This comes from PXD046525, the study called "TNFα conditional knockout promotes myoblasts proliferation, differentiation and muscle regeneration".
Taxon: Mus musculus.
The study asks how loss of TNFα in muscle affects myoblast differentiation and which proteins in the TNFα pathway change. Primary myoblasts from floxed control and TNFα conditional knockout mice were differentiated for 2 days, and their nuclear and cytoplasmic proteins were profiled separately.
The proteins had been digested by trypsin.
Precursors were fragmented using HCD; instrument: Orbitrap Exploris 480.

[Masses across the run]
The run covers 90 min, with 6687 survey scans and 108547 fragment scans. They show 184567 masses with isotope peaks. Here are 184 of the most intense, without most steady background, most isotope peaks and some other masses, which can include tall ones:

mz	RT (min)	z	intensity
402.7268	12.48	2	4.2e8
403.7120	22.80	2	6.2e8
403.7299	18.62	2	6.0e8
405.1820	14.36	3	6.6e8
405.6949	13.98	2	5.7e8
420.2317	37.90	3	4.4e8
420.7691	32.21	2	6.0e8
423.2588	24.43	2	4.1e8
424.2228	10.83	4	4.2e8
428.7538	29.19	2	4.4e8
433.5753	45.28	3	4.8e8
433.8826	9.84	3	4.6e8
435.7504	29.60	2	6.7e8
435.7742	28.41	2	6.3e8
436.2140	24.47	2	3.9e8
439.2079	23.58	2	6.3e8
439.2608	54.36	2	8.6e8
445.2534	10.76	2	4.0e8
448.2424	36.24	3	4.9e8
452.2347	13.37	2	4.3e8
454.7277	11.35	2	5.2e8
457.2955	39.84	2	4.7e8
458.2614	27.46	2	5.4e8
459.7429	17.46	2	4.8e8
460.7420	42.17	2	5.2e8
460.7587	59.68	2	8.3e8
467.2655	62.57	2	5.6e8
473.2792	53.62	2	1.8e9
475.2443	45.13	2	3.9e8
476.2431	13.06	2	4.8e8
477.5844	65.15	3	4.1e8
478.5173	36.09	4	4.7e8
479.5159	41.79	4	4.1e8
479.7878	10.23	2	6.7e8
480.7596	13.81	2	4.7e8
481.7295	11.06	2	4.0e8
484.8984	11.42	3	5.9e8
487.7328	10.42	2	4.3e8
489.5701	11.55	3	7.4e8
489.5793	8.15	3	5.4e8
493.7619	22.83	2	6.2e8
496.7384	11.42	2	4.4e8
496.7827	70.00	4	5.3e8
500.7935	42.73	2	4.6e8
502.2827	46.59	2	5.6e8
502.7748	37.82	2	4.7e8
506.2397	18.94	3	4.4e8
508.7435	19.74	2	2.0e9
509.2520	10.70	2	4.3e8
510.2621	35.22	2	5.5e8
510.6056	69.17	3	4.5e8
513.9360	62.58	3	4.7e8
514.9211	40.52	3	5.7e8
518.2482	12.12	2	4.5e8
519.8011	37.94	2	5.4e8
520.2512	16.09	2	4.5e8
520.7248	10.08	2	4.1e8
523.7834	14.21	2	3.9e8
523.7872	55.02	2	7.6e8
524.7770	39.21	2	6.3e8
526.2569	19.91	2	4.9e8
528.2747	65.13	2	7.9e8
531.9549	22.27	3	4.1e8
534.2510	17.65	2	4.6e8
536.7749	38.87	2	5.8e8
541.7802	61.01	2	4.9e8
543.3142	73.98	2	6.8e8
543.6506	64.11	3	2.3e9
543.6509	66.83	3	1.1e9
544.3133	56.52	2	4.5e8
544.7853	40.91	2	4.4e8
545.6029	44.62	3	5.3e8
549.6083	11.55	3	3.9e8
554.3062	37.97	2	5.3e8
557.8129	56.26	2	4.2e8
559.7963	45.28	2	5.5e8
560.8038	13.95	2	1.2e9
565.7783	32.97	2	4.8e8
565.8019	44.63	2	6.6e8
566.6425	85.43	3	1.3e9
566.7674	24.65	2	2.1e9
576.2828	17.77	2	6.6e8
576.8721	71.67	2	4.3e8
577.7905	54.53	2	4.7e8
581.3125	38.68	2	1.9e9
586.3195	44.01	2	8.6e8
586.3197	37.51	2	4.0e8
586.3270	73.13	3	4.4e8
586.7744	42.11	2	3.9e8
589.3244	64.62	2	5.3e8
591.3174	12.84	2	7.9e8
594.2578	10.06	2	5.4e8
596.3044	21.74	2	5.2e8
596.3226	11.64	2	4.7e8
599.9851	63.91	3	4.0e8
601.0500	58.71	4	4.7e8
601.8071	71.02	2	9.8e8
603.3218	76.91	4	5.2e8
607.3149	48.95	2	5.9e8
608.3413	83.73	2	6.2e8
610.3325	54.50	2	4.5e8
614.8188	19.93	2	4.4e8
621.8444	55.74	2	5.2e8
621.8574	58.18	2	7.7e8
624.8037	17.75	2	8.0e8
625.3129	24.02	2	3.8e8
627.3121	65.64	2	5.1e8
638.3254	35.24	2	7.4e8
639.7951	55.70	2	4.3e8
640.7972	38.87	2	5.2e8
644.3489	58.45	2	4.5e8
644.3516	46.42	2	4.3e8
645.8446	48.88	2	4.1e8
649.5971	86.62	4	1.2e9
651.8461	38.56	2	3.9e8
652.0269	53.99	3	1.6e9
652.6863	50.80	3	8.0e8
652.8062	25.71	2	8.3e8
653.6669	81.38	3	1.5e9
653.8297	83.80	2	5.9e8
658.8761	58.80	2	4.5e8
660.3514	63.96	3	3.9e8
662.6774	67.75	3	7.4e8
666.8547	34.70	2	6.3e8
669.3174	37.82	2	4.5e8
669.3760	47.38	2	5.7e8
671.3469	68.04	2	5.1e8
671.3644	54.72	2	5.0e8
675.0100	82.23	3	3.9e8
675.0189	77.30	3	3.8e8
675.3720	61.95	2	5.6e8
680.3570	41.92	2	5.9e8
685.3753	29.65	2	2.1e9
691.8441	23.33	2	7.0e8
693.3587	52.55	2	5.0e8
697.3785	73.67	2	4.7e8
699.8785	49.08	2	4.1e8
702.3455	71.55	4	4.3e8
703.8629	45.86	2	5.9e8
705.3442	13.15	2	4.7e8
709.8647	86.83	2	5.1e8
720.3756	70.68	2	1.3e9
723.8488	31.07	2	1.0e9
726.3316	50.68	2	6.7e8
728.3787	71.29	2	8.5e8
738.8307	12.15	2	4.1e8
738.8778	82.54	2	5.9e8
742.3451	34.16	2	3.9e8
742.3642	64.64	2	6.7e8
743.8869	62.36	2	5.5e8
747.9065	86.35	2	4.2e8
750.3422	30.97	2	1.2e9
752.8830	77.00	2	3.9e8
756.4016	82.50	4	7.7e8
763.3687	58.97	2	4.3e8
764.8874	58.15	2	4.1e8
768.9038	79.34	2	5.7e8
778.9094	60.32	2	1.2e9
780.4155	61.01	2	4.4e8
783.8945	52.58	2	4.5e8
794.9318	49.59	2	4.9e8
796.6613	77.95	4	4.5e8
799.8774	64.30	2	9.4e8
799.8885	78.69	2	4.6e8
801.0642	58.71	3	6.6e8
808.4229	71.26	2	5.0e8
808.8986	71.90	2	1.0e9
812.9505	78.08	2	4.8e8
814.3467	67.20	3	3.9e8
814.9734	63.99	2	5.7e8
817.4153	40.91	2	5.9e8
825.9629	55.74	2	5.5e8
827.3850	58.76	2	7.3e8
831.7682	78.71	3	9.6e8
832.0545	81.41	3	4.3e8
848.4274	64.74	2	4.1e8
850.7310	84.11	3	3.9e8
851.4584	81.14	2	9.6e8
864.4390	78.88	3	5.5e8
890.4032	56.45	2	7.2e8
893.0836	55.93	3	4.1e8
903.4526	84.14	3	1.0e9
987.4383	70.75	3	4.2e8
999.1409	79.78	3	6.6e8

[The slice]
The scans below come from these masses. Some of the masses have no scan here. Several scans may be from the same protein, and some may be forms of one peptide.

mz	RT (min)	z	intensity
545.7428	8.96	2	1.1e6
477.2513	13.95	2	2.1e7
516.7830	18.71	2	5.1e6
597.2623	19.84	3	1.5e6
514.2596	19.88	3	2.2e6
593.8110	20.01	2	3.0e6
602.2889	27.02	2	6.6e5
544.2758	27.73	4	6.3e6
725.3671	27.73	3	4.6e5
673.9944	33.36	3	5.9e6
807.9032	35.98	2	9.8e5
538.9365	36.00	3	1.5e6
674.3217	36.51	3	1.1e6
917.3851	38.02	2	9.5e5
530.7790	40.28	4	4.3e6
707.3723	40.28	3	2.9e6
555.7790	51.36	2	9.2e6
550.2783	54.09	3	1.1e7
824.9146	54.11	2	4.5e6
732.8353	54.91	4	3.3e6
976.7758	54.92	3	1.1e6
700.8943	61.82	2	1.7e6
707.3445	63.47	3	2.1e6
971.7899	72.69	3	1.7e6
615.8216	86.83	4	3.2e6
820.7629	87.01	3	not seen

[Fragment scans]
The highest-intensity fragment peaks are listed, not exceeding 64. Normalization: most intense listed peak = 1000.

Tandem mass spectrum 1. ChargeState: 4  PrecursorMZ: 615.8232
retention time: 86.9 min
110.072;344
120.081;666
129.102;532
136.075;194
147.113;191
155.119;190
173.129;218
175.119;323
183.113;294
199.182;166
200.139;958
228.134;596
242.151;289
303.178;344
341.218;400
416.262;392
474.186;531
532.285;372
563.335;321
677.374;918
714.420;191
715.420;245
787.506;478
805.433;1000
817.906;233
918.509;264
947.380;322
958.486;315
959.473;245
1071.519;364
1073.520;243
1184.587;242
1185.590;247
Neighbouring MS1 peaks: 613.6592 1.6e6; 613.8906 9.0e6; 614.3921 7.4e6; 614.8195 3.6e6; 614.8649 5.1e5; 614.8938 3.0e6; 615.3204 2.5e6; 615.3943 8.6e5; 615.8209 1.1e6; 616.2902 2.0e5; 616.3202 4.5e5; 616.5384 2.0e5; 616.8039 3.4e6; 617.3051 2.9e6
Hits:
1) NLILKPGGSLDGMDMLQNFLQR, 0.90
Source protein: Neurolysin, mitochondrial (Nln, Q91YP2)
Marked peaks: Imm-F at 120.081 | y1 at 175.119 | a2 at 200.139 | b2 at 228.134 | internal-LQ at 242.151 | y2 at 303.178 | b3 at 341.218 | y3 at 416.262 | y4 at 563.335 | y5 at 677.374 | y6 at 805.433 | y7 at 918.509

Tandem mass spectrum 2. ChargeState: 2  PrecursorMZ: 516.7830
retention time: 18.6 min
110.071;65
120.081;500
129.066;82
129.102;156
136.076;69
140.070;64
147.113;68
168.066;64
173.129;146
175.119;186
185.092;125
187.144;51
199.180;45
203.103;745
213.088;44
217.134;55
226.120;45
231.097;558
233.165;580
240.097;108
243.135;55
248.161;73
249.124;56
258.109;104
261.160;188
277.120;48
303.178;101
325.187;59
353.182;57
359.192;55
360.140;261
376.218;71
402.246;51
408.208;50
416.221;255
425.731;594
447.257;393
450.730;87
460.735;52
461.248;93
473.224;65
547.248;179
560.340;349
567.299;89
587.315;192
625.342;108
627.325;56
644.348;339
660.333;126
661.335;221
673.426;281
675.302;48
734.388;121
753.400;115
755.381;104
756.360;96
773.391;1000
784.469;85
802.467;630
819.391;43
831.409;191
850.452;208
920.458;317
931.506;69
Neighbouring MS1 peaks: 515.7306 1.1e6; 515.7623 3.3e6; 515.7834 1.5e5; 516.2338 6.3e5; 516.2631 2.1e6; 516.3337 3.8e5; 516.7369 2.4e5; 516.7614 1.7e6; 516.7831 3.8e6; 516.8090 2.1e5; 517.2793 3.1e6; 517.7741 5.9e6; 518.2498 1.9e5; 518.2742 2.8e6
Hits:
1) TEELIAQTK, 0.99
Source protein: Neurolysin, mitochondrial (Nln, Q91YP2)
Marked peaks: y1-H2O at 129.102 | y1 at 147.113 | a2 at 203.103 | b2-H2O at 213.088 | b2 at 231.097 | y2 at 248.161 | y3-NH3 at 359.192 | b3 at 360.140 | y3 at 376.218 | y4 at 447.257 | b4 at 473.224 | y5 at 560.340 | y6 at 673.426 | y7 at 802.467 | y8 at 931.506

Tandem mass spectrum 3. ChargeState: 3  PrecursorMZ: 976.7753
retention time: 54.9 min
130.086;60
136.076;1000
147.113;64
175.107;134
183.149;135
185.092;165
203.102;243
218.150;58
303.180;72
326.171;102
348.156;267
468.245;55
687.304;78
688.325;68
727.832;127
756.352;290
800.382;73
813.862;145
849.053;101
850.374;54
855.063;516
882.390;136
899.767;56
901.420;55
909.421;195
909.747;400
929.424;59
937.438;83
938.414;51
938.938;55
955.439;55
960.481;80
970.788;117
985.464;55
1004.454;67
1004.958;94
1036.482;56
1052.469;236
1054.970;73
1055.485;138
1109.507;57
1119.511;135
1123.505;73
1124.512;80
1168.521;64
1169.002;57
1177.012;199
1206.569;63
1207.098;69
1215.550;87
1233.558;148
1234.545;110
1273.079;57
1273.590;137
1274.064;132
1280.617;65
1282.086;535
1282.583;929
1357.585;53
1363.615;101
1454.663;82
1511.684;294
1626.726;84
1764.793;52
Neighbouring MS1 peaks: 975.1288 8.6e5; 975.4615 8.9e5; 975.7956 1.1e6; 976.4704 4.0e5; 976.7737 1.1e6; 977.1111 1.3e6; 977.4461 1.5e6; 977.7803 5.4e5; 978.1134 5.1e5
Hits:
1) TTYPIDETMIHN[Deamidated]GPPHSSNFGYSYAK, 0.99
Source protein: GDP-L-fucose synthase (Gfus, P23591)
Marked peaks: y1-NH3 at 130.086 | Imm-Y at 136.076 | y1 at 147.113 | a2 at 175.107 | b2-H2O at 185.092 | b2 at 203.102 | y2 at 218.150 | internal-PID at 326.171 | b3-H2O at 348.156 | y4 at 468.245 | internal-PIDETM at 687.304 | y6 at 688.325 | y13++ at 727.832 | y14++ at 756.352 | y15++ at 813.862 | y23+++ at 855.063 | y16++ at 882.390 | b17-NH3++ at 938.414 | y17++ at 938.938 | prec-H2O+++ at 970.788 | y18++ at 1004.454 | y18++ iso1 at 1004.958 | y9 at 1036.482 | b9 at 1052.469 | y19++ at 1054.970 | y20++ at 1119.511 | y10 at 1123.505 | y10 iso1 at 1124.512 | y21-NH3++ at 1168.521 | y21++ at 1177.012 | y22++ at 1233.558 | y23-H2O++ at 1273.079 | y23-NH3++ at 1273.590 | y23++ at 1282.086 | y23++ iso1 at 1282.583 | y24++ at 1363.615 | y13 at 1454.663 | y14 at 1511.684 | y15 at 1626.726

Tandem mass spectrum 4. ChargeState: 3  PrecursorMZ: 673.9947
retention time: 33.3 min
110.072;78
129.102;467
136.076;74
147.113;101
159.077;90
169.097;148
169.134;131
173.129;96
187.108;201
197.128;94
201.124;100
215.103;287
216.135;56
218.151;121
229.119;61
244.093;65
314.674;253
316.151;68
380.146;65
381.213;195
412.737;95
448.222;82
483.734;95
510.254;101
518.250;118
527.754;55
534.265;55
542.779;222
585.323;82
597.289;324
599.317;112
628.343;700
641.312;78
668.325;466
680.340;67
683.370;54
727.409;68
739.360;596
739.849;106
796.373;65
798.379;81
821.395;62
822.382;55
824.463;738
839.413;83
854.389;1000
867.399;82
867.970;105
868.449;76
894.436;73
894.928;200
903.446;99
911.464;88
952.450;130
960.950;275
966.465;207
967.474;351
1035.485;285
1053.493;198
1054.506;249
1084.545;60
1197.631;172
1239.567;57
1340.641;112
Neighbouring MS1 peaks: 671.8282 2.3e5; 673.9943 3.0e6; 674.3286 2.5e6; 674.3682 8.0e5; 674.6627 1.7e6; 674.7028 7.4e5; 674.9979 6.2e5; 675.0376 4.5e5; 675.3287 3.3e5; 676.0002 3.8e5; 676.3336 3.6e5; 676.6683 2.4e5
Hits:
1) VDQSLHTNASLDAASEYAK, 0.99
Source protein: Neurolysin, mitochondrial (Nln, Q91YP2)
Marked peaks: Imm-H at 110.072 | y1-H2O at 129.102 | Imm-Y at 136.076 | y1 at 147.113 | a2 at 187.108 | y2-NH3 at 201.124 | b2 at 215.103 | y2 at 218.151 | internal-LD at 229.119 | internal-DQ at 244.093 | internal-SLD at 316.151 | internal-SEY at 380.146 | y3 at 381.213 | b8++ at 448.222 | b9++ at 483.734 | y4 at 510.254 | b10-H2O++ at 518.250 | y10++ at 527.754 | y5 at 597.289 | b12++ at 641.312 | y6 at 668.325 | b6 at 680.340 | y7 at 739.360 | y16++ at 839.413 | y8 at 854.389 | y17-H2O++ at 894.436 | y17-NH3++ at 894.928 | y17++ at 903.446 | y18-NH3++ at 952.450 | y18++ at 960.950 | b9 at 966.465 | y9 at 967.474 | b10-H2O at 1035.485 | b10 at 1053.493 | y10 at 1054.506 | y12 at 1239.567 | y13 at 1340.641
Further peaks fit a co-eluting peptide: ASKPMKPAASDLPVPAEGVR/3 at m/z 674.37, with b2 at 159.077 | y6 at 628.343 | y7 at 727.409 | y8 at 824.463 | b11 at 1084.545 | b12 at 1197.631

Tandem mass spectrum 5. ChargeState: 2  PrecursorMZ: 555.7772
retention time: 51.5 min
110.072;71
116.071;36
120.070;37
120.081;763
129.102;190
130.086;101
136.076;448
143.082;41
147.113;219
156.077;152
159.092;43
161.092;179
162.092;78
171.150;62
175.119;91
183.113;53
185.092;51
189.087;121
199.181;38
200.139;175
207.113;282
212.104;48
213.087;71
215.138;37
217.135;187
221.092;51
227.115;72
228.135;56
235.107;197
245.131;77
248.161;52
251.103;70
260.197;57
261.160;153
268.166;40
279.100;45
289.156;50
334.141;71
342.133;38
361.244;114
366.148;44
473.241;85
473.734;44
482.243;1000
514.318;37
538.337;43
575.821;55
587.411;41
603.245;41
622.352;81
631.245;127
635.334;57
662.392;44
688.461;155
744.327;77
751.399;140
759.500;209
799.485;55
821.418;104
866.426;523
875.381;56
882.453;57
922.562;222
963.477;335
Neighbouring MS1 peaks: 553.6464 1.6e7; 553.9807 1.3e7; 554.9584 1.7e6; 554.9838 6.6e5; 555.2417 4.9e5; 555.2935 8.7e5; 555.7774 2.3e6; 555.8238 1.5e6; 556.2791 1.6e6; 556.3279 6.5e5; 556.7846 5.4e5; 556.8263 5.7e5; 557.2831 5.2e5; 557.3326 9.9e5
Hits:
1) FPDENFTLK, 0.99
Source protein: Peptidyl-prolyl cis-trans isomerase F, mitochondrial (Ppif, Q99KR7)
Marked peaks: Imm-F at 120.081 | y1-H2O at 129.102 | y1-NH3 at 130.086 | y1 at 147.113 | internal-PD-CO at 185.092 | internal-PD at 213.087 | internal-TL at 215.138 | a2 at 217.135 | b2-H2O at 227.115 | b2 at 245.131 | y2 at 260.197 | internal-PDE at 342.133 | y3 at 361.244 | y8-H2O++ at 473.241 | y8-NH3++ at 473.734 | y8++ at 482.243 | b5 at 603.245 | y5 at 622.352 | y6 at 751.399 | y7 at 866.426 | y8 at 963.477

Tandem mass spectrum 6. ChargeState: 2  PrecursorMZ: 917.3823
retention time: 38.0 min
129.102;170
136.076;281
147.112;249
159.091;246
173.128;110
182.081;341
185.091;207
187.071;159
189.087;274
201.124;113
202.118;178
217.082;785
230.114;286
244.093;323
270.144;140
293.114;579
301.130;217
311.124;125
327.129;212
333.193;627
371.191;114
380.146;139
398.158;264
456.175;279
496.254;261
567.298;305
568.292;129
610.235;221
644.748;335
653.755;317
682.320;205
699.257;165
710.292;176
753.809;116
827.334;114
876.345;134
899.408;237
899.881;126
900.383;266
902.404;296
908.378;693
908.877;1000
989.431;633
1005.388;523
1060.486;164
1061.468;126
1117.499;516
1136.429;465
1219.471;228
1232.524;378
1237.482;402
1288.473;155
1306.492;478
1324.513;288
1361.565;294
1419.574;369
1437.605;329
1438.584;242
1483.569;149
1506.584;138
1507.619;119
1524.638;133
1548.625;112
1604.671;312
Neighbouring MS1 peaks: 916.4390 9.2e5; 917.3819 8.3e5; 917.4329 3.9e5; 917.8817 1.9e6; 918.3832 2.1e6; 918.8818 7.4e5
Hits:
1) QTGGEEDGASGYDAYWK, 0.99
Source protein: Zinc finger protein 330 (Znf330, Q922H9)
Marked peaks: y1-H2O at 129.102 | Imm-Y at 136.076 | y1 at 147.112 | Imm-W at 159.091 | internal-GE at 187.071 | a2 at 202.118 | b2 at 230.114 | internal-GGE at 244.093 | b4-NH3 at 327.129 | y2 at 333.193 | b5-NH3 at 456.175 | y3 at 496.254 | y4 at 567.298 | y5 at 682.320 | b7-H2O at 699.257 | y7 at 902.404 | prec-H2O++ at 908.378 | prec-NH3++ at 908.877 | y8 at 989.431 | y9 at 1060.486 | y10 at 1117.499 | y11 at 1232.524 | y12 at 1361.565 | b15-H2O at 1483.569 | y15 at 1604.671

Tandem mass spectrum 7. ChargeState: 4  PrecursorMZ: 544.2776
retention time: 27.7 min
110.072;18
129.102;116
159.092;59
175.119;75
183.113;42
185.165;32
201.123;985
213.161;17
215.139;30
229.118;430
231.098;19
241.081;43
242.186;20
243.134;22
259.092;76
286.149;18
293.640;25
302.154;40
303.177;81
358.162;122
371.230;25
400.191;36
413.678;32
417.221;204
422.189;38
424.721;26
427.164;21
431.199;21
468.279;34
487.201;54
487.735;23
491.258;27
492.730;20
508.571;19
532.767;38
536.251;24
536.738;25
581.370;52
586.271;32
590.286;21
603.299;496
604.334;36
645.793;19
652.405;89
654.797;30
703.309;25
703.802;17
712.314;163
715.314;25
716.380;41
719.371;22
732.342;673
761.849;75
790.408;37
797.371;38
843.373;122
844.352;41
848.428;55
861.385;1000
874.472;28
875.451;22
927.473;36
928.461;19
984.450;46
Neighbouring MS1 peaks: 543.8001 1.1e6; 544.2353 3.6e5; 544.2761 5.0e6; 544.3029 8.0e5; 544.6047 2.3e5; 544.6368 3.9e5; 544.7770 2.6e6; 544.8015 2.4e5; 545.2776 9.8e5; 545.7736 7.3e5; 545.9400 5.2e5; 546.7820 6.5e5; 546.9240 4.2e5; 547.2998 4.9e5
Hits:
1) KLEPLAVDEDHHADLTQSR, 0.90
Source protein: Deoxyhypusine synthase (Dhps, Q3TXU5)
Marked peaks: Imm-H at 110.072 | y1 at 175.119 | b2 at 242.186 | b3 at 371.230 | b4 at 468.279 | y4 at 491.258 | y9++ at 532.767 | b5 at 581.370 | y10++ at 590.286 | y5 at 604.334 | y11-H2O++ at 645.793 | b6 at 652.405 | y11++ at 654.797 | y12-H2O++ at 703.309 | y12-NH3++ at 703.802 | y12++ at 712.314 | y6 at 719.371 | y13++ at 761.849 | y7 at 790.408 | y14++ at 797.371 | y8 at 927.473
Further peaks fit a co-eluting peptide: DLEEWNQR/2 at m/z 545.25, with b2 at 229.118 | y2 at 303.177 | b3 at 358.162 | y3 at 417.221 | b4 at 487.201 | y4 at 603.299 | y5 at 732.342 | y6 at 861.385

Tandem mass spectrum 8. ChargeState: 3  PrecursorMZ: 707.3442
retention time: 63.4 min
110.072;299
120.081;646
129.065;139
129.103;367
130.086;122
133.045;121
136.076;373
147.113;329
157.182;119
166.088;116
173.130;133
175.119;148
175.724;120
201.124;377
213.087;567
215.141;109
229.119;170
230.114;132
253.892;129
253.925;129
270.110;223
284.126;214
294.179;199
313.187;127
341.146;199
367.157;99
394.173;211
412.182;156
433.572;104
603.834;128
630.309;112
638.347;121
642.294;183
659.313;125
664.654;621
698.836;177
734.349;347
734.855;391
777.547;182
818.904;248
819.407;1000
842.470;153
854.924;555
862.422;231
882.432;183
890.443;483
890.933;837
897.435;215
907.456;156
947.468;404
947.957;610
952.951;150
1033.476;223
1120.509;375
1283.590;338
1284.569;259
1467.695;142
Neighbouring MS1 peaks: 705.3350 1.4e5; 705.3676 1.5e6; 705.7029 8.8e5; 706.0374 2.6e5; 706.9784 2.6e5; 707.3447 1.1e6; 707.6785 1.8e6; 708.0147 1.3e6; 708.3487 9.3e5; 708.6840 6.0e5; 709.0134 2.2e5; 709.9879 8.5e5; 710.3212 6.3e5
Hits:
1) AGPDAAGIALYSHEDVC[Carbamidomethyl]VFK, 0.99
Source protein: Histone-arginine methyltransferase CARM1 (Carm1, Q9WVG6)
Marked peaks: Imm-H at 110.072 | Imm-F at 120.081 | b2 at 129.065 | y1-H2O at 129.103 | y1-NH3 at 130.086 | Imm-Y at 136.076 | y1 at 147.113 | internal-PD at 213.087 | internal-GPD at 270.110 | internal-PDA at 284.126 | y2 at 294.179 | internal-AAGI at 313.187 | b4 at 341.146 | b5-H2O at 394.173 | b5 at 412.182 | y10++ at 642.294 | y18+++ at 664.654 | y11++ at 698.836 | y12++ at 734.349 | y12++ iso1 at 734.855 | y14++ at 819.407 | y15++ at 854.924 | y16++ at 890.443 | y17++ at 947.957 | y8 at 1033.476 | y9 at 1120.509 | y10 at 1283.590 | y12 at 1467.695

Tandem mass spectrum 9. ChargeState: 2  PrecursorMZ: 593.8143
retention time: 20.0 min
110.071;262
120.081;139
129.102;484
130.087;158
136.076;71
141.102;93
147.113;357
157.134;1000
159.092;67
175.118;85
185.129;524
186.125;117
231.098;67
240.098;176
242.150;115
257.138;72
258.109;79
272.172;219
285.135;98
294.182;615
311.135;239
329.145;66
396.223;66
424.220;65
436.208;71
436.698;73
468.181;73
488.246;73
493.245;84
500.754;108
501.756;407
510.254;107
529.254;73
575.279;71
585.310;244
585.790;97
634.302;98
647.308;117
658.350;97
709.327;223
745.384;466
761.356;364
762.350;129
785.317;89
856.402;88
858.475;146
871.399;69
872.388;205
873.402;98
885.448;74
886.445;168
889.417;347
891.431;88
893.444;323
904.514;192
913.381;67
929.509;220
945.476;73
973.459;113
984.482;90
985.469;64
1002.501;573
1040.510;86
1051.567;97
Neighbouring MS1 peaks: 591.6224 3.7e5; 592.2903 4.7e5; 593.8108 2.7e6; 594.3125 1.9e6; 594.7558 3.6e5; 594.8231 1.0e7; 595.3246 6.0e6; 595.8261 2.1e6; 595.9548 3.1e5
Hits:
1) AILQNHTDFK, 0.99
Source protein: Histone-arginine methyltransferase CARM1 (Carm1, Q9WVG6)
Marked peaks: Imm-H at 110.071 | Imm-F at 120.081 | y1-H2O at 129.102 | y1-NH3 at 130.087 | y1 at 147.113 | a2 at 157.134 | b2 at 185.129 | internal-LQ at 242.150 | y2 at 294.182 | y7-H2O++ at 436.208 | y7-NH3++ at 436.698 | internal-NHTD at 468.181 | y8-NH3++ at 493.245 | y8++ at 501.756 | y4 at 510.254 | prec-NH3++ at 585.310 | y5 at 647.308 | y6 at 761.356 | y7-H2O at 871.399 | y7-NH3 at 872.388 | y7 at 889.417 | b8 at 893.444 | y8-H2O at 984.482 | y8-NH3 at 985.469 | y8 at 1002.501 | b9 at 1040.510

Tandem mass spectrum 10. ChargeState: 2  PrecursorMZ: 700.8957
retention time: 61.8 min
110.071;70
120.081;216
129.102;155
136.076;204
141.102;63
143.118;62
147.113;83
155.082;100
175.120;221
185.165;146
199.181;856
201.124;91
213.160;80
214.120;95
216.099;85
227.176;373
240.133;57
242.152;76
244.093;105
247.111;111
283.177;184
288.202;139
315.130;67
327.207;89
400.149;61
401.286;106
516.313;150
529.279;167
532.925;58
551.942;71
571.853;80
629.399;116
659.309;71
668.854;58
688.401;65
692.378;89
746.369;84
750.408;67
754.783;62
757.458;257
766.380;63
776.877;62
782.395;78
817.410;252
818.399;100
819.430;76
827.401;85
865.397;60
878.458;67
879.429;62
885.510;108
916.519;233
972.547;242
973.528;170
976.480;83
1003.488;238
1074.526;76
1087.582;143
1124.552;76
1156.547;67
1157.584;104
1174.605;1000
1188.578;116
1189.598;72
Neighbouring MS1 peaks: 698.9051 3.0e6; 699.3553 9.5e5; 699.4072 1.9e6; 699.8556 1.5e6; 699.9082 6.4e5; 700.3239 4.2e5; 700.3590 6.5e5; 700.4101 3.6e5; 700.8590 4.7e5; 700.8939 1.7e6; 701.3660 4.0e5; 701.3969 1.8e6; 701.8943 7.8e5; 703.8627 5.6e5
Hits:
1) LLSDSQQLDILR, 0.90
Source protein: GPI ethanolamine phosphate transferase 1 (Pign, Q9R1S3)
Marked peaks: y1 at 175.120 | a2 at 199.181 | internal-LS at 201.124 | internal-SQ at 216.099 | b2 at 227.176 | internal-QL at 242.152 | y2 at 288.202 | y3 at 401.286 | y4 at 516.313 | y5 at 629.399 | prec-NH3++ at 692.378 | y6 at 757.458 | y7 at 885.510 | y8 at 972.547 | y9 at 1087.582 | y10-NH3 at 1157.584 | y10 at 1174.605

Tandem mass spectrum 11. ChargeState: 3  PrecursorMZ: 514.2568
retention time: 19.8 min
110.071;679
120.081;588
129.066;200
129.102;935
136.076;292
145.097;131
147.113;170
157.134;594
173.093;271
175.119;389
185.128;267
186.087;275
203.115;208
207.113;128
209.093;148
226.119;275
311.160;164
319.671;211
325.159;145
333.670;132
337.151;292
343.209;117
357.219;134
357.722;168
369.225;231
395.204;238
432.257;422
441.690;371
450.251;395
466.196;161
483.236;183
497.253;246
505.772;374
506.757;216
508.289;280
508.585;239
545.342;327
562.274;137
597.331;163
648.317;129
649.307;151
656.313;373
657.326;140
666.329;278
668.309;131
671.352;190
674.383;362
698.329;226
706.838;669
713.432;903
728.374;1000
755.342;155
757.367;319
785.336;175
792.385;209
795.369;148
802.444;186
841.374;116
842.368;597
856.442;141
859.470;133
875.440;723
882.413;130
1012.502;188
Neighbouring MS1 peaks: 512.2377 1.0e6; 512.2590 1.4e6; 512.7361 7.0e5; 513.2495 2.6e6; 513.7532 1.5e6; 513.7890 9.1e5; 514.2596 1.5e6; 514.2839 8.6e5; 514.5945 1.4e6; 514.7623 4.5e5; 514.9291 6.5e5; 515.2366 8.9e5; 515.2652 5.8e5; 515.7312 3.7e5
Hits:
1) KTGNQHFGYLYGR, 0.90
Source protein: Nuclear protein localization protein 4 homolog (Nploc4, P60670)
Marked peaks: Imm-H at 110.071 | Imm-F at 120.081 | Imm-Y at 136.076 | y1 at 175.119 | b6-NH3++ at 325.159 | b6++ at 333.670 | y3 at 395.204 | y8++ at 506.757 | y4 at 508.289 | prec-NH3+++ at 508.585 | y9-NH3++ at 562.274 | b6-H2O at 648.317 | b6-NH3 at 649.307 | y11++ at 656.313 | b6 at 666.329 | y5 at 671.352 | y12-NH3++ at 698.329 | y12++ at 706.838 | y6 at 728.374 | y7 at 875.440 | y8 at 1012.502

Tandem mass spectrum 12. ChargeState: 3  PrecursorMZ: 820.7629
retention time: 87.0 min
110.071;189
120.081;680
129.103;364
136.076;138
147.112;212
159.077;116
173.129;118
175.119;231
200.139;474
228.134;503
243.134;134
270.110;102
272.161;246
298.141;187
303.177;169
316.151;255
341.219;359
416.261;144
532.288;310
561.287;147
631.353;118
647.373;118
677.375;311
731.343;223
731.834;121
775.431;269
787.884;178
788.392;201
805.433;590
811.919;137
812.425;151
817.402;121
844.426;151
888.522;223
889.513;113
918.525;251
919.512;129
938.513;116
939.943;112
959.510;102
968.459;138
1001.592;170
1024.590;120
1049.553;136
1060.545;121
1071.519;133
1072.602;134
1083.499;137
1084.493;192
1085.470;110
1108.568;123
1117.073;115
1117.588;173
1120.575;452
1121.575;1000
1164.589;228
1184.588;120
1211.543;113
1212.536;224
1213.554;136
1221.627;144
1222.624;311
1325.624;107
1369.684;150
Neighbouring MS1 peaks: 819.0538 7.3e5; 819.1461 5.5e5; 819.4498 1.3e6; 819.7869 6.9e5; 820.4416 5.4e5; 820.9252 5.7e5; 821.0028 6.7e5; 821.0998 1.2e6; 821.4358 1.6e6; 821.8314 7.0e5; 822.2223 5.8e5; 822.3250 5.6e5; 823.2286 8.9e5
Same neutral mass as scan 1, at another charge and at about the same time. Recurring here: scan 1's b2, b3, y1, y2, y3, y5, y6 and y7.
Hits:
1) NLILKPGGSLDGMDMLQNFLQR, 0.99
Source protein: Neurolysin, mitochondrial (Nln, Q91YP2)
Marked peaks: Imm-F at 120.081 | y1 at 175.119 | a2 at 200.139 | b2 at 228.134 | internal-SLD-H2O at 298.141 | y2 at 303.177 | internal-SLD at 316.151 | b3 at 341.219 | y3 at 416.261 | y5 at 677.375 | y6 at 805.433 | y7 at 918.525 | y17++ at 939.943 | y8 at 1049.553 | y19++ at 1060.545 | y20-NH3++ at 1108.568 | y20++ at 1117.073 | y9 at 1164.589

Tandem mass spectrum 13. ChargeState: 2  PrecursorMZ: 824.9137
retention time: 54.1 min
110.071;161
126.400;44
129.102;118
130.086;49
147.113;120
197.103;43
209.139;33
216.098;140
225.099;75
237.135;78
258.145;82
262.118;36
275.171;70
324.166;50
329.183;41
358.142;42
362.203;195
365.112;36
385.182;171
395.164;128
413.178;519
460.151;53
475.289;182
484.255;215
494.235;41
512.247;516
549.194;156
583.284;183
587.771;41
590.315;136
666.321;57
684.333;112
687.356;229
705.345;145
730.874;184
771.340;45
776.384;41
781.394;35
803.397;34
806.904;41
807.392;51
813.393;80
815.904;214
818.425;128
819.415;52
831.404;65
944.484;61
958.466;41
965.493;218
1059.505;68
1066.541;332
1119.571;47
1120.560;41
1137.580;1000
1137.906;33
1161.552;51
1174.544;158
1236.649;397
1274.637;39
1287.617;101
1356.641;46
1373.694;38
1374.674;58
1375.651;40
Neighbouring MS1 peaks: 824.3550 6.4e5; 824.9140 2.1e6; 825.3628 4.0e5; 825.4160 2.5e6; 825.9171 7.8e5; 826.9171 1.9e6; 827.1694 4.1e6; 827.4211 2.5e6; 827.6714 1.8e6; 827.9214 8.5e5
Hits:
1) STSHVATFLDDLSQK, 0.99
Source protein: Neurolysin, mitochondrial (Nln, Q91YP2)
Marked peaks: Imm-H at 110.071 | y1-H2O at 129.102 | y1-NH3 at 130.086 | y1 at 147.113 | internal-SH-CO at 197.103 | internal-HV-CO at 209.139 | internal-SQ at 216.098 | internal-SH at 225.099 | internal-HV at 237.135 | y2-NH3 at 258.145 | y2 at 275.171 | internal-SHV at 324.166 | internal-LSQ at 329.183 | y3 at 362.203 | a4 at 385.182 | b4-H2O at 395.164 | b4 at 413.178 | y4 at 475.289 | a5 at 484.255 | b5-H2O at 494.235 | b5 at 512.247 | b6 at 583.284 | b11++ at 587.771 | y5 at 590.315 | b7-H2O at 666.321 | b7 at 684.333 | y12++ at 687.356 | y6 at 705.345 | y13++ at 730.874 | y14++ at 781.394 | b8-H2O at 813.393 | prec-H2O++ at 815.904 | y7 at 818.425 | b8 at 831.404 | b9 at 944.484 | y8 at 965.493 | b10 at 1059.505 | y9 at 1066.541 | y10-H2O at 1119.571 | y10-NH3 at 1120.560 | y10 at 1137.580 | b11 at 1174.544 | y11 at 1236.649 | b12 at 1287.617 | b13-H2O at 1356.641 | y12 at 1373.694

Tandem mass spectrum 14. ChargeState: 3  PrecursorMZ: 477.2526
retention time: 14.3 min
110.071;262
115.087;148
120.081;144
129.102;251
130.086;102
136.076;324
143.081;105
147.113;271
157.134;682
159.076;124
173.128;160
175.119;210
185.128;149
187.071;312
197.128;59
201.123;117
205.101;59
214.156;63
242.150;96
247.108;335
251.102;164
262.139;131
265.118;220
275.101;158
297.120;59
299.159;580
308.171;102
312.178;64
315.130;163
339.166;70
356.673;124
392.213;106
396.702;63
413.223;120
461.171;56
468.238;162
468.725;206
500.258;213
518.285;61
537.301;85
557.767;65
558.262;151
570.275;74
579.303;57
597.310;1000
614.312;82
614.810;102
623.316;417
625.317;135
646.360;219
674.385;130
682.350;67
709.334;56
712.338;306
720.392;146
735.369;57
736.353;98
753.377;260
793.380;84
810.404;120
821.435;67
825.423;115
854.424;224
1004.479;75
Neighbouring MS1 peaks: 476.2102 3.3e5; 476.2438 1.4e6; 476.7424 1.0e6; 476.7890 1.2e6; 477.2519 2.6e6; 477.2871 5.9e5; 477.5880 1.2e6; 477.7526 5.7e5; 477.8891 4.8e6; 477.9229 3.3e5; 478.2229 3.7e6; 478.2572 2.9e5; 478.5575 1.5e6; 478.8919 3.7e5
Against scan 9, this peptide measures about 243.12 Da heavier. Recurring here: that scan's b2 and y1. Moved by the same mass, divided by the ion's charge: scan 9's y2 to 537.301 (y4 here), y4 to 753.377 (y6 here), y6 to 1004.479 (y8 here), y8++ to 623.316 (y10++ here).
Hits:
1) AILQNHTDFKDK, 0.99
Source protein: Histone-arginine methyltransferase CARM1 (Carm1, Q9WVG6)
Marked peaks: Imm-H at 110.071 | Imm-F at 120.081 | y1-H2O at 129.102 | y1-NH3 at 130.086 | y1 at 147.113 | a2 at 157.134 | b2 at 185.128 | y2 at 262.139 | y4 at 537.301 | y9-H2O++ at 557.767 | y9-NH3++ at 558.262 | y10-H2O++ at 614.312 | y10-H2O++ iso1 at 614.810 | y10++ at 623.316 | y6-H2O at 735.369 | y6-NH3 at 736.353 | y6 at 753.377 | y8 at 1004.479
Further peaks fit a co-eluting peptide: EYGEQIDPSTHR/3 at m/z 477.89, with y1 at 175.119 | y2 at 312.178 | y3 at 413.223 | y4 at 500.258 | y5 at 597.310 | y6 at 712.338 | y7 at 825.423

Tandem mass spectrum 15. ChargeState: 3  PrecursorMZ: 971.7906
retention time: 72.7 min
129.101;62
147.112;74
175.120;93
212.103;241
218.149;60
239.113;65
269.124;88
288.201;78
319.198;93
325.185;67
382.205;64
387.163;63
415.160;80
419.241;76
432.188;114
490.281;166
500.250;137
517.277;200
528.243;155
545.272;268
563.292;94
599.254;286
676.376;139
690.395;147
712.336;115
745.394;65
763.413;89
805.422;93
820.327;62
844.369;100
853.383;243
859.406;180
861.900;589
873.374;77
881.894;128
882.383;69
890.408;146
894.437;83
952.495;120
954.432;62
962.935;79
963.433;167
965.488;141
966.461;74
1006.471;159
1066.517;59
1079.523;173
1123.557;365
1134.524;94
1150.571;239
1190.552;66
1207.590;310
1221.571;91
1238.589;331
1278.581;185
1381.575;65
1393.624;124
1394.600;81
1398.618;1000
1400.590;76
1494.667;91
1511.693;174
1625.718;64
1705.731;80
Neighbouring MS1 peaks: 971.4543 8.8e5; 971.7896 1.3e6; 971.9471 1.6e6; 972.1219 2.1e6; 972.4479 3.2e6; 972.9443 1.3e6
Hits:
1) HVGP[Oxidation]GVLSMANAGPNTNGSQFFIC[Carbamidomethyl]T[Phospho]IK, 0.85
Source protein: Peptidyl-prolyl cis-trans isomerase F, mitochondrial (Ppif, Q99KR7)
Marked peaks: y1-H2O at 129.101 | y1 at 147.112 | y3-H2O++ at 212.103 | internal-GPN at 269.124 | b8++ at 382.205 | internal-NTNG at 387.163 | b6 at 563.292 | b7 at 676.376 | b8-H2O at 745.394 | b8 at 763.413 | y6-NH3 at 844.369 | y15-H2O++ at 873.374 | y15++ at 882.383 | b9 at 894.437 | b10 at 965.488 | b11 at 1079.523 | b12 at 1150.571 | b13-NH3 at 1190.552 | b13 at 1207.590 | b25-H3PO4++ at 1278.581 | y11 at 1394.600

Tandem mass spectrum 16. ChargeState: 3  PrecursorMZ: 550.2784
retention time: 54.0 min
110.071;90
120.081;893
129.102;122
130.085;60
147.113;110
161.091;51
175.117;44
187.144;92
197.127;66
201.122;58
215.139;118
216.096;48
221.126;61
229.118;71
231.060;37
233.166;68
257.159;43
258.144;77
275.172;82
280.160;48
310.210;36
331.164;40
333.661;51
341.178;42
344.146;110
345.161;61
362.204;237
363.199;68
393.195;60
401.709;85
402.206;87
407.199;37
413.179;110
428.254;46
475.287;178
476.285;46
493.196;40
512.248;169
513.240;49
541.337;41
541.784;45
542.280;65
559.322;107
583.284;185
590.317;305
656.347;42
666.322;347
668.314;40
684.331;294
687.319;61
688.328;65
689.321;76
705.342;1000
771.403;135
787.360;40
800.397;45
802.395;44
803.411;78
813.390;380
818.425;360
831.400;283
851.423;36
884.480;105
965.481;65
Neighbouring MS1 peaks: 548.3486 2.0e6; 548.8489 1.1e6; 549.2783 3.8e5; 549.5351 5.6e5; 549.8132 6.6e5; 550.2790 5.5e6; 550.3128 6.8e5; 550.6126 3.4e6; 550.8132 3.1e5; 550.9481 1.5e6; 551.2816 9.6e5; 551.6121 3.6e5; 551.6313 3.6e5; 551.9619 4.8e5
The same neutral mass as scan 13, in a different charge state and at about the same time. Recurring here: scan 13's b8, y1, y2, y3, y4, y5, y6 and y7.
Hits:
1) STSHVATFLDDLSQK, 0.99
Source protein: Neurolysin, mitochondrial (Nln, Q91YP2)
Marked peaks: Imm-H at 110.071 | Imm-F at 120.081 | y1-H2O at 129.102 | y1-NH3 at 130.085 | y1 at 147.113 | a2 at 161.091 | internal-LS at 201.122 | internal-SQ at 216.096 | internal-LD at 229.118 | internal-DD at 231.060 | y2-H2O at 257.159 | y2-NH3 at 258.144 | y2 at 275.172 | b7-H2O++ at 333.661 | internal-LDD at 344.146 | y3 at 362.204 | b8-H2O++ at 407.199 | b4 at 413.179 | y4 at 475.287 | b5 at 512.248 | b6 at 583.284 | y5 at 590.317 | b7-H2O at 666.322 | b7 at 684.331 | y6 at 705.342 | b8-H2O at 813.390 | y7 at 818.425 | b8 at 831.400

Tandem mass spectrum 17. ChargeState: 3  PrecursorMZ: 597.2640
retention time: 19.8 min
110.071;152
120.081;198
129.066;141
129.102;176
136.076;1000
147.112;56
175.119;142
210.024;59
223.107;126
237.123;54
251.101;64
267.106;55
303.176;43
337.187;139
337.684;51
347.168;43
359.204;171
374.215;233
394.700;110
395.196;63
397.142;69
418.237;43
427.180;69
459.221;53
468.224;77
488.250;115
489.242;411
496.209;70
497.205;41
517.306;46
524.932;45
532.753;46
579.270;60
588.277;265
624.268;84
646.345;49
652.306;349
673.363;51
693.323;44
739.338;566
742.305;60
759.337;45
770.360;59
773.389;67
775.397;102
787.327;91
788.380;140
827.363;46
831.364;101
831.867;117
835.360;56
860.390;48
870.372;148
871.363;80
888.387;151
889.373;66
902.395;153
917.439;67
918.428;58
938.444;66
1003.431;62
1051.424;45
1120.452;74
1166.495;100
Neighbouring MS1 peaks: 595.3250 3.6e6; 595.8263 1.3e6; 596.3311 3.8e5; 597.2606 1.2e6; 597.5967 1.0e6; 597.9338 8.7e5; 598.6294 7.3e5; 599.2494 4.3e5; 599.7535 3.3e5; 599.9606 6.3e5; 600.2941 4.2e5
Hits:
1) GASGDHVYTYSYDAQR, 0.99
Source protein: GPI ethanolamine phosphate transferase 1 (Pign, Q9R1S3)
Marked peaks: Imm-H at 110.071 | b2 at 129.066 | Imm-Y at 136.076 | y1 at 175.119 | internal-YS-CO at 223.107 | internal-YS at 251.101 | y2 at 303.176 | y3 at 374.215 | y4 at 489.242 | y5 at 652.306 | y6 at 739.338 | y12++ at 759.337 | y14++ at 831.364 | y14++ iso1 at 831.867 | a9 at 860.390 | b9-H2O at 870.372 | b9 at 888.387 | y7 at 902.395

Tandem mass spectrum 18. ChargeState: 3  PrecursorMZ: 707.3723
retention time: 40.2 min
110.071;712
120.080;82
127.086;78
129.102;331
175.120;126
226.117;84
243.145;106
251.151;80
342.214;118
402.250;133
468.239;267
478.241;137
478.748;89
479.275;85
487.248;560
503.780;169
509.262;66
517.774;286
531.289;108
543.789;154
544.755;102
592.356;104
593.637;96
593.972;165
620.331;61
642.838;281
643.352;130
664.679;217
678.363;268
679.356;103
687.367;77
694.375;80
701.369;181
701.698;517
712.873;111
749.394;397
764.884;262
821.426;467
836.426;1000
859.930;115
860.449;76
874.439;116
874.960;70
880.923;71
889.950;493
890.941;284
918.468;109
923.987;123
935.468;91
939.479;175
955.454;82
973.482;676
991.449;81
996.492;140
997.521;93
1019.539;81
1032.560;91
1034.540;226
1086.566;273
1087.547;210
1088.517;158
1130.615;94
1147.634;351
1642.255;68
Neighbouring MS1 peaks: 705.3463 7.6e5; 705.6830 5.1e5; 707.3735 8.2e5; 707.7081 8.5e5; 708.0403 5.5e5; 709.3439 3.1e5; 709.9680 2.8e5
Hits:
1) KNVHINDNVLHSAFEVGAR, 0.99
Source protein: GDP-L-fucose synthase (Gfus, P23591)
Marked peaks: Imm-H at 110.071 | Imm-F at 120.080 | y1 at 175.120 | b2-NH3 at 226.117 | b2 at 243.145 | internal-HI at 251.151 | b3 at 342.214 | y4 at 402.250 | b8++ at 468.239 | y9-H2O++ at 478.241 | b4 at 479.275 | y9++ at 487.248 | b9-NH3++ at 509.262 | b9++ at 517.774 | y5 at 531.289 | y10++ at 543.789 | b5 at 592.356 | y16+++ at 593.637 | y16+++ iso1 at 593.972 | b11++ at 642.838 | y6 at 678.363 | prec-H2O+++ at 701.369 | prec-NH3+++ at 701.698 | b13-H2O++ at 712.873 | y7 at 749.394 | y14++ at 764.884 | b7 at 821.426 | y8 at 836.426 | b15++ at 859.930 | y16++ at 889.950 | b8 at 935.468 | y17++ at 939.479 | y9 at 973.482 | y18++ at 996.492 | b9 at 1034.540 | y10 at 1086.566 | b10 at 1147.634

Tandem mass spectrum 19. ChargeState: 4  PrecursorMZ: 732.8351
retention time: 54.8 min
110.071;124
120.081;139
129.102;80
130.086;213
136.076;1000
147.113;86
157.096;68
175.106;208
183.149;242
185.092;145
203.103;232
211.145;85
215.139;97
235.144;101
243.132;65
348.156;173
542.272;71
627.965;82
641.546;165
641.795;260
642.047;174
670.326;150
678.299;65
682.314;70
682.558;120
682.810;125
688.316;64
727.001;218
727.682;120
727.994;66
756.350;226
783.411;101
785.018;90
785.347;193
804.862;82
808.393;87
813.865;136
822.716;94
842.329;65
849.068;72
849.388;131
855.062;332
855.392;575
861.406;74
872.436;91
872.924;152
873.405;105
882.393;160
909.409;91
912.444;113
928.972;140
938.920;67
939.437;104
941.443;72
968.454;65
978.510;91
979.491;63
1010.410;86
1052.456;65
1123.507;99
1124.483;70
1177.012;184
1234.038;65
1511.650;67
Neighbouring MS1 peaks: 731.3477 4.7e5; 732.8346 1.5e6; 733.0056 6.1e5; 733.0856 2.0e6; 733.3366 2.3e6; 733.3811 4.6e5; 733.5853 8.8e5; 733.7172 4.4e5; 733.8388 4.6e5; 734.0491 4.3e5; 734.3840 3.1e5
The same neutral mass as scan 3, at another charge and at about the same time. The peaks in common include that scan's y1, y10, y14++, y15++, y16++, y17++, y21++ and y23+++.
Hits:
1) TTYPIDETMIHN[Deamidated]GPPHSSNFGYSYAK, 0.85
Source protein: GDP-L-fucose synthase (Gfus, P23591)
Marked peaks: Imm-H at 110.071 | Imm-F at 120.081 | y1-H2O at 129.102 | y1-NH3 at 130.086 | Imm-Y at 136.076 | y1 at 147.113 | a2 at 175.106 | internal-PI-CO at 183.149 | b2-H2O at 185.092 | b2 at 203.103 | internal-PI at 211.145 | b3-H2O at 348.156 | y23++++ at 641.546 | y23++++ iso1 at 641.795 | y23++++ iso2 at 642.047 | y6-H2O at 670.326 | y24++++ at 682.314 | y14++ at 756.350 | y21+++ at 785.018 | y21+++ iso1 at 785.347 | y15-H2O++ at 804.862 | y15++ at 813.865 | y22+++ at 822.716 | y23+++ at 855.062 | y23+++ iso1 at 855.392 | y16++ at 882.393 | y24+++ at 909.409 | y17++ at 938.920 | b9 at 1052.456 | y10 at 1123.507 | y21++ at 1177.012

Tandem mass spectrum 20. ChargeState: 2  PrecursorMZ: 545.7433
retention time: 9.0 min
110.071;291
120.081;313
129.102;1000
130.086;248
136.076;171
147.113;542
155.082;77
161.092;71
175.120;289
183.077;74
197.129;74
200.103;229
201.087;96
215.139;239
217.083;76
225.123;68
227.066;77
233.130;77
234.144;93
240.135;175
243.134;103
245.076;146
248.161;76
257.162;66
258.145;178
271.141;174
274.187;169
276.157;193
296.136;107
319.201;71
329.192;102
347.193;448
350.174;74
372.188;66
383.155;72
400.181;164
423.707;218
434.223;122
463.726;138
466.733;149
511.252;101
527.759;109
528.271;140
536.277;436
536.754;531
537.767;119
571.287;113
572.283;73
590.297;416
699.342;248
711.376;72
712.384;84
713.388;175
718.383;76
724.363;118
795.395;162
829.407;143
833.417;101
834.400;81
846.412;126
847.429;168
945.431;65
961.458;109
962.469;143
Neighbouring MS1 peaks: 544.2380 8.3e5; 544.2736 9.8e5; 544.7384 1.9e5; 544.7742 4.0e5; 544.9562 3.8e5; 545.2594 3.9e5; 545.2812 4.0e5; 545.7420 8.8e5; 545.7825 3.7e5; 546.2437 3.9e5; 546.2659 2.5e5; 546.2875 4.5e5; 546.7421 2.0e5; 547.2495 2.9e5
Hits:
1) EDFGAHDATK, 0.99
Source protein: GPI ethanolamine phosphate transferase 1 (Pign, Q9R1S3)
Marked peaks: Imm-H at 110.071 | Imm-F at 120.081 | y1-H2O at 129.102 | y1-NH3 at 130.086 | y1 at 147.113 | a2 at 217.083 | b2-H2O at 227.066 | b2 at 245.076 | y2 at 248.161 | y3 at 319.201 | y7++ at 350.174 | y8++ at 423.707 | y4 at 434.223 | y5 at 571.287 | y7 at 699.342 | y8 at 846.412

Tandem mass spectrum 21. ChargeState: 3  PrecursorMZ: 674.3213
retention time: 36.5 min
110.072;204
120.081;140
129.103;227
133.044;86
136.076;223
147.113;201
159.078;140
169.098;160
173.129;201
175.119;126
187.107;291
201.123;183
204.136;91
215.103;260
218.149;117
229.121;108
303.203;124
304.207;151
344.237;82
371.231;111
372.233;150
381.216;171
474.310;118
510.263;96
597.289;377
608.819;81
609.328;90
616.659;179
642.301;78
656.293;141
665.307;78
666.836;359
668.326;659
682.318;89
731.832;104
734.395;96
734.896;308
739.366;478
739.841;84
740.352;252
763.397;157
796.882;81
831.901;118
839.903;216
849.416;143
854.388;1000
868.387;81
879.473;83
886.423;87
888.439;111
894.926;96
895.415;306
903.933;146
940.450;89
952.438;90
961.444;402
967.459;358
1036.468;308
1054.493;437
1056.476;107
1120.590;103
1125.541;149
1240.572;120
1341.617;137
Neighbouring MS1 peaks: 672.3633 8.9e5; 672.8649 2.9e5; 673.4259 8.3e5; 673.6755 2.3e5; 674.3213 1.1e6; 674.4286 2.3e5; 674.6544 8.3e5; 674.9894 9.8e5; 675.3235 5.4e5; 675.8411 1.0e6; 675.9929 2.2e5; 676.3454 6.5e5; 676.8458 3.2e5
Relative to scan 4, the neutral mass is about 0.98 Da heavier. The peaks in common include that scan's y1, y2, y3, y4, y5, y6, y7 and y8. Moved by the same mass, divided by the ion's charge: that scan's b9 to 967.459, b10 to 1054.493, y12 to 1240.572, y13 to 1341.617, y16++ to 839.903.
Hits:
1) VDQSLHTN[Deamidated]ASLDAASEYAK, 0.95
Source protein: Neurolysin, mitochondrial (Nln, Q91YP2)
Marked peaks: Imm-H at 110.072 | y1-H2O at 129.103 | Imm-Y at 136.076 | y1 at 147.113 | internal-AS at 159.078 | a2 at 187.107 | y2-NH3 at 201.123 | b2 at 215.103 | y2 at 218.149 | internal-LD at 229.121 | y3 at 381.216 | y4 at 510.263 | y5 at 597.289 | y6 at 668.326 | y7 at 739.366 | y14++ at 739.841 | y16++ at 839.903 | y8 at 854.388 | y17-H2O++ at 894.926 | y17-NH3++ at 895.415 | y17++ at 903.933 | y18-H2O++ at 952.438 | y18++ at 961.444 | b9 at 967.459 | b10-H2O at 1036.468 | b10 at 1054.493 | y11 at 1125.541 | y12 at 1240.572 | y13 at 1341.617

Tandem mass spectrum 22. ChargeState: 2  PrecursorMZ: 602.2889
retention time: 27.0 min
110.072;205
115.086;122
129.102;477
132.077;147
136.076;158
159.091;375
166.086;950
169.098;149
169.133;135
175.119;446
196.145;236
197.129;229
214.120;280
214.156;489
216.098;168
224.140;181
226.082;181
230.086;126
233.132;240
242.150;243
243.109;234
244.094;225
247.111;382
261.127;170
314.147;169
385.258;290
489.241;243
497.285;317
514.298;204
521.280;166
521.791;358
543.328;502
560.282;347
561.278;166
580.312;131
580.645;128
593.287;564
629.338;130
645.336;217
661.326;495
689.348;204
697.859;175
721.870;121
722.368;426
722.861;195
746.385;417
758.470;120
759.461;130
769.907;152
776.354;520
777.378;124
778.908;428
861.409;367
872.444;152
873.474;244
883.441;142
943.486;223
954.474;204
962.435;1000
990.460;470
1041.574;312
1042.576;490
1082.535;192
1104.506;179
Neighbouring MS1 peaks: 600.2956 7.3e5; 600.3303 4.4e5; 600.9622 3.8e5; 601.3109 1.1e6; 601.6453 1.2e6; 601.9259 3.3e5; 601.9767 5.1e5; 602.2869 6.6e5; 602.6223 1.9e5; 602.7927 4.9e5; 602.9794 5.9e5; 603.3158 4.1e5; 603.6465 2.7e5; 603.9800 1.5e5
Hits:
1) VNEDTMEPLR, 0.99
Source protein: Long-chain fatty acid transport protein 1 (Slc27a1, Q60714)
Marked peaks: y1 at 175.119 | b2 at 214.120 | y3 at 385.258 | y4 at 514.298 | prec-H2O++ at 593.287 | y5 at 645.336 | y6 at 746.385 | y7 at 861.409 | y8 at 990.460 | y9 at 1104.506

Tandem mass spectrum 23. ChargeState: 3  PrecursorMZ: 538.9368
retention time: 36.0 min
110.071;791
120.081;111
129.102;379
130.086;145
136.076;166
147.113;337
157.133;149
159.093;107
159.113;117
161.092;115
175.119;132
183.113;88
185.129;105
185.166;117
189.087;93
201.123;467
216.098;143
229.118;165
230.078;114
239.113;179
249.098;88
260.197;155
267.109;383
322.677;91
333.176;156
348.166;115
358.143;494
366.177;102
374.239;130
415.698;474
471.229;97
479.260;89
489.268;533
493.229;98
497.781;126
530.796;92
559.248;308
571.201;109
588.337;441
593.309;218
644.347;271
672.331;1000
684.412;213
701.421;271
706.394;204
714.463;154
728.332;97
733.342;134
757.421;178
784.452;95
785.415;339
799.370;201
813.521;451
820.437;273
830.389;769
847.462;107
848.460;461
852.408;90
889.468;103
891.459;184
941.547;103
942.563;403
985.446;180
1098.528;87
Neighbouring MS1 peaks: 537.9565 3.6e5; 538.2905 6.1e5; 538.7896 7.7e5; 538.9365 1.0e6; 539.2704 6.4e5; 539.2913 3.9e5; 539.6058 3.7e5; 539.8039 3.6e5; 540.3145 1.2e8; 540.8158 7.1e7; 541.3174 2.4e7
Hits:
1) SRDEALLPNDDELK, 0.90
Marked peaks: y1-H2O at 129.102 | y1-NH3 at 130.086 | y1 at 147.113 | y2 at 260.197 | y7++ at 415.698 | b5 at 559.248 | internal-PNDDE at 571.201 | b6 at 672.331 | y6 at 733.342 | a7 at 757.421 | b7 at 785.415 | y7 at 830.389

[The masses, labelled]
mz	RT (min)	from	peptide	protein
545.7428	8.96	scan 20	EDFGAHDATK	Pign
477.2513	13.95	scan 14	AILQNHTDFKDK	Carm1
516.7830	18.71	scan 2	TEELIAQTK	Nln
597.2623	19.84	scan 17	GASGDHVYTYSYDAQR	Pign
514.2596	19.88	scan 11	KTGNQHFGYLYGR	Nploc4
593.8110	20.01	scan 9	AILQNHTDFK	Carm1
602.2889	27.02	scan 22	VNEDTMEPLR	Slc27a1
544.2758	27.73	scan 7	KLEPLAVDEDHHADLTQSR	Dhps
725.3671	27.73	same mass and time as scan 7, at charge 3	KLEPLAVDEDHHADLTQSR	Dhps
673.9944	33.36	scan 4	VDQSLHTNASLDAASEYAK	Nln
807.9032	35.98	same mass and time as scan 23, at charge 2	SRDEALLPNDDELK	-
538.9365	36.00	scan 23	SRDEALLPNDDELK	-
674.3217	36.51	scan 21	VDQSLHTN[Deamidated]ASLDAASEYAK	Nln
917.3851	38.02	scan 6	QTGGEEDGASGYDAYWK	Znf330
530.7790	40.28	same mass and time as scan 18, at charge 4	KNVHINDNVLHSAFEVGAR	Gfus
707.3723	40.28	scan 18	KNVHINDNVLHSAFEVGAR	Gfus
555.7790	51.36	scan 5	FPDENFTLK	Ppif
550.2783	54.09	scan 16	STSHVATFLDDLSQK	Nln
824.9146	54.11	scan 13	STSHVATFLDDLSQK	Nln
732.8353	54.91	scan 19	TTYPIDETMIHN[Deamidated]GPPHSSNFGYSYAK	Gfus
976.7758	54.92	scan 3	TTYPIDETMIHN[Deamidated]GPPHSSNFGYSYAK	Gfus
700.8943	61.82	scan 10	LLSDSQQLDILR	Pign
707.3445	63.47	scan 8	AGPDAAGIALYSHEDVC[Carbamidomethyl]VFK	Carm1
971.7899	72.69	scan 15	HVGP[Oxidation]GVLSMANAGPNTNGSQFFIC[Carbamidomethyl]T[Phospho]IK	Ppif
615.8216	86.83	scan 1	NLILKPGGSLDGMDMLQNFLQR	Nln
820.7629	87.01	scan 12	NLILKPGGSLDGMDMLQNFLQR	Nln

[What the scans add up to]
- Scans 1, 2, 4, 12, 13, 16 and 21: 4 peptides of Neurolysin, mitochondrial (Nln, Q91YP2). These scans cover residues 61-69, 311-325, 584-602 and 667-688 of its 704 residues.
- Scans 3, 18 and 19: 2 peptides of GDP-L-fucose synthase (Gfus, P23591). These scans cover residues 89-107 and 122-147 of its 321 residues.
- Scans 5 and 15: 2 peptides of Peptidyl-prolyl cis-trans isomerase F, mitochondrial (Ppif, Q99KR7). These scans cover residues 124-159 of its 206 residues.
- Scans 8, 9 and 14: 3 peptides of Histone-arginine methyltransferase CARM1 (Carm1, Q9WVG6). These scans cover residues 63-82 and 176-187 of its 608 residues.
- Scans 10, 17 and 20: 3 peptides of GPI ethanolamine phosphate transferase 1 (Pign, Q9R1S3). These scans cover residues 148-173 and 392-403 of its 931 residues.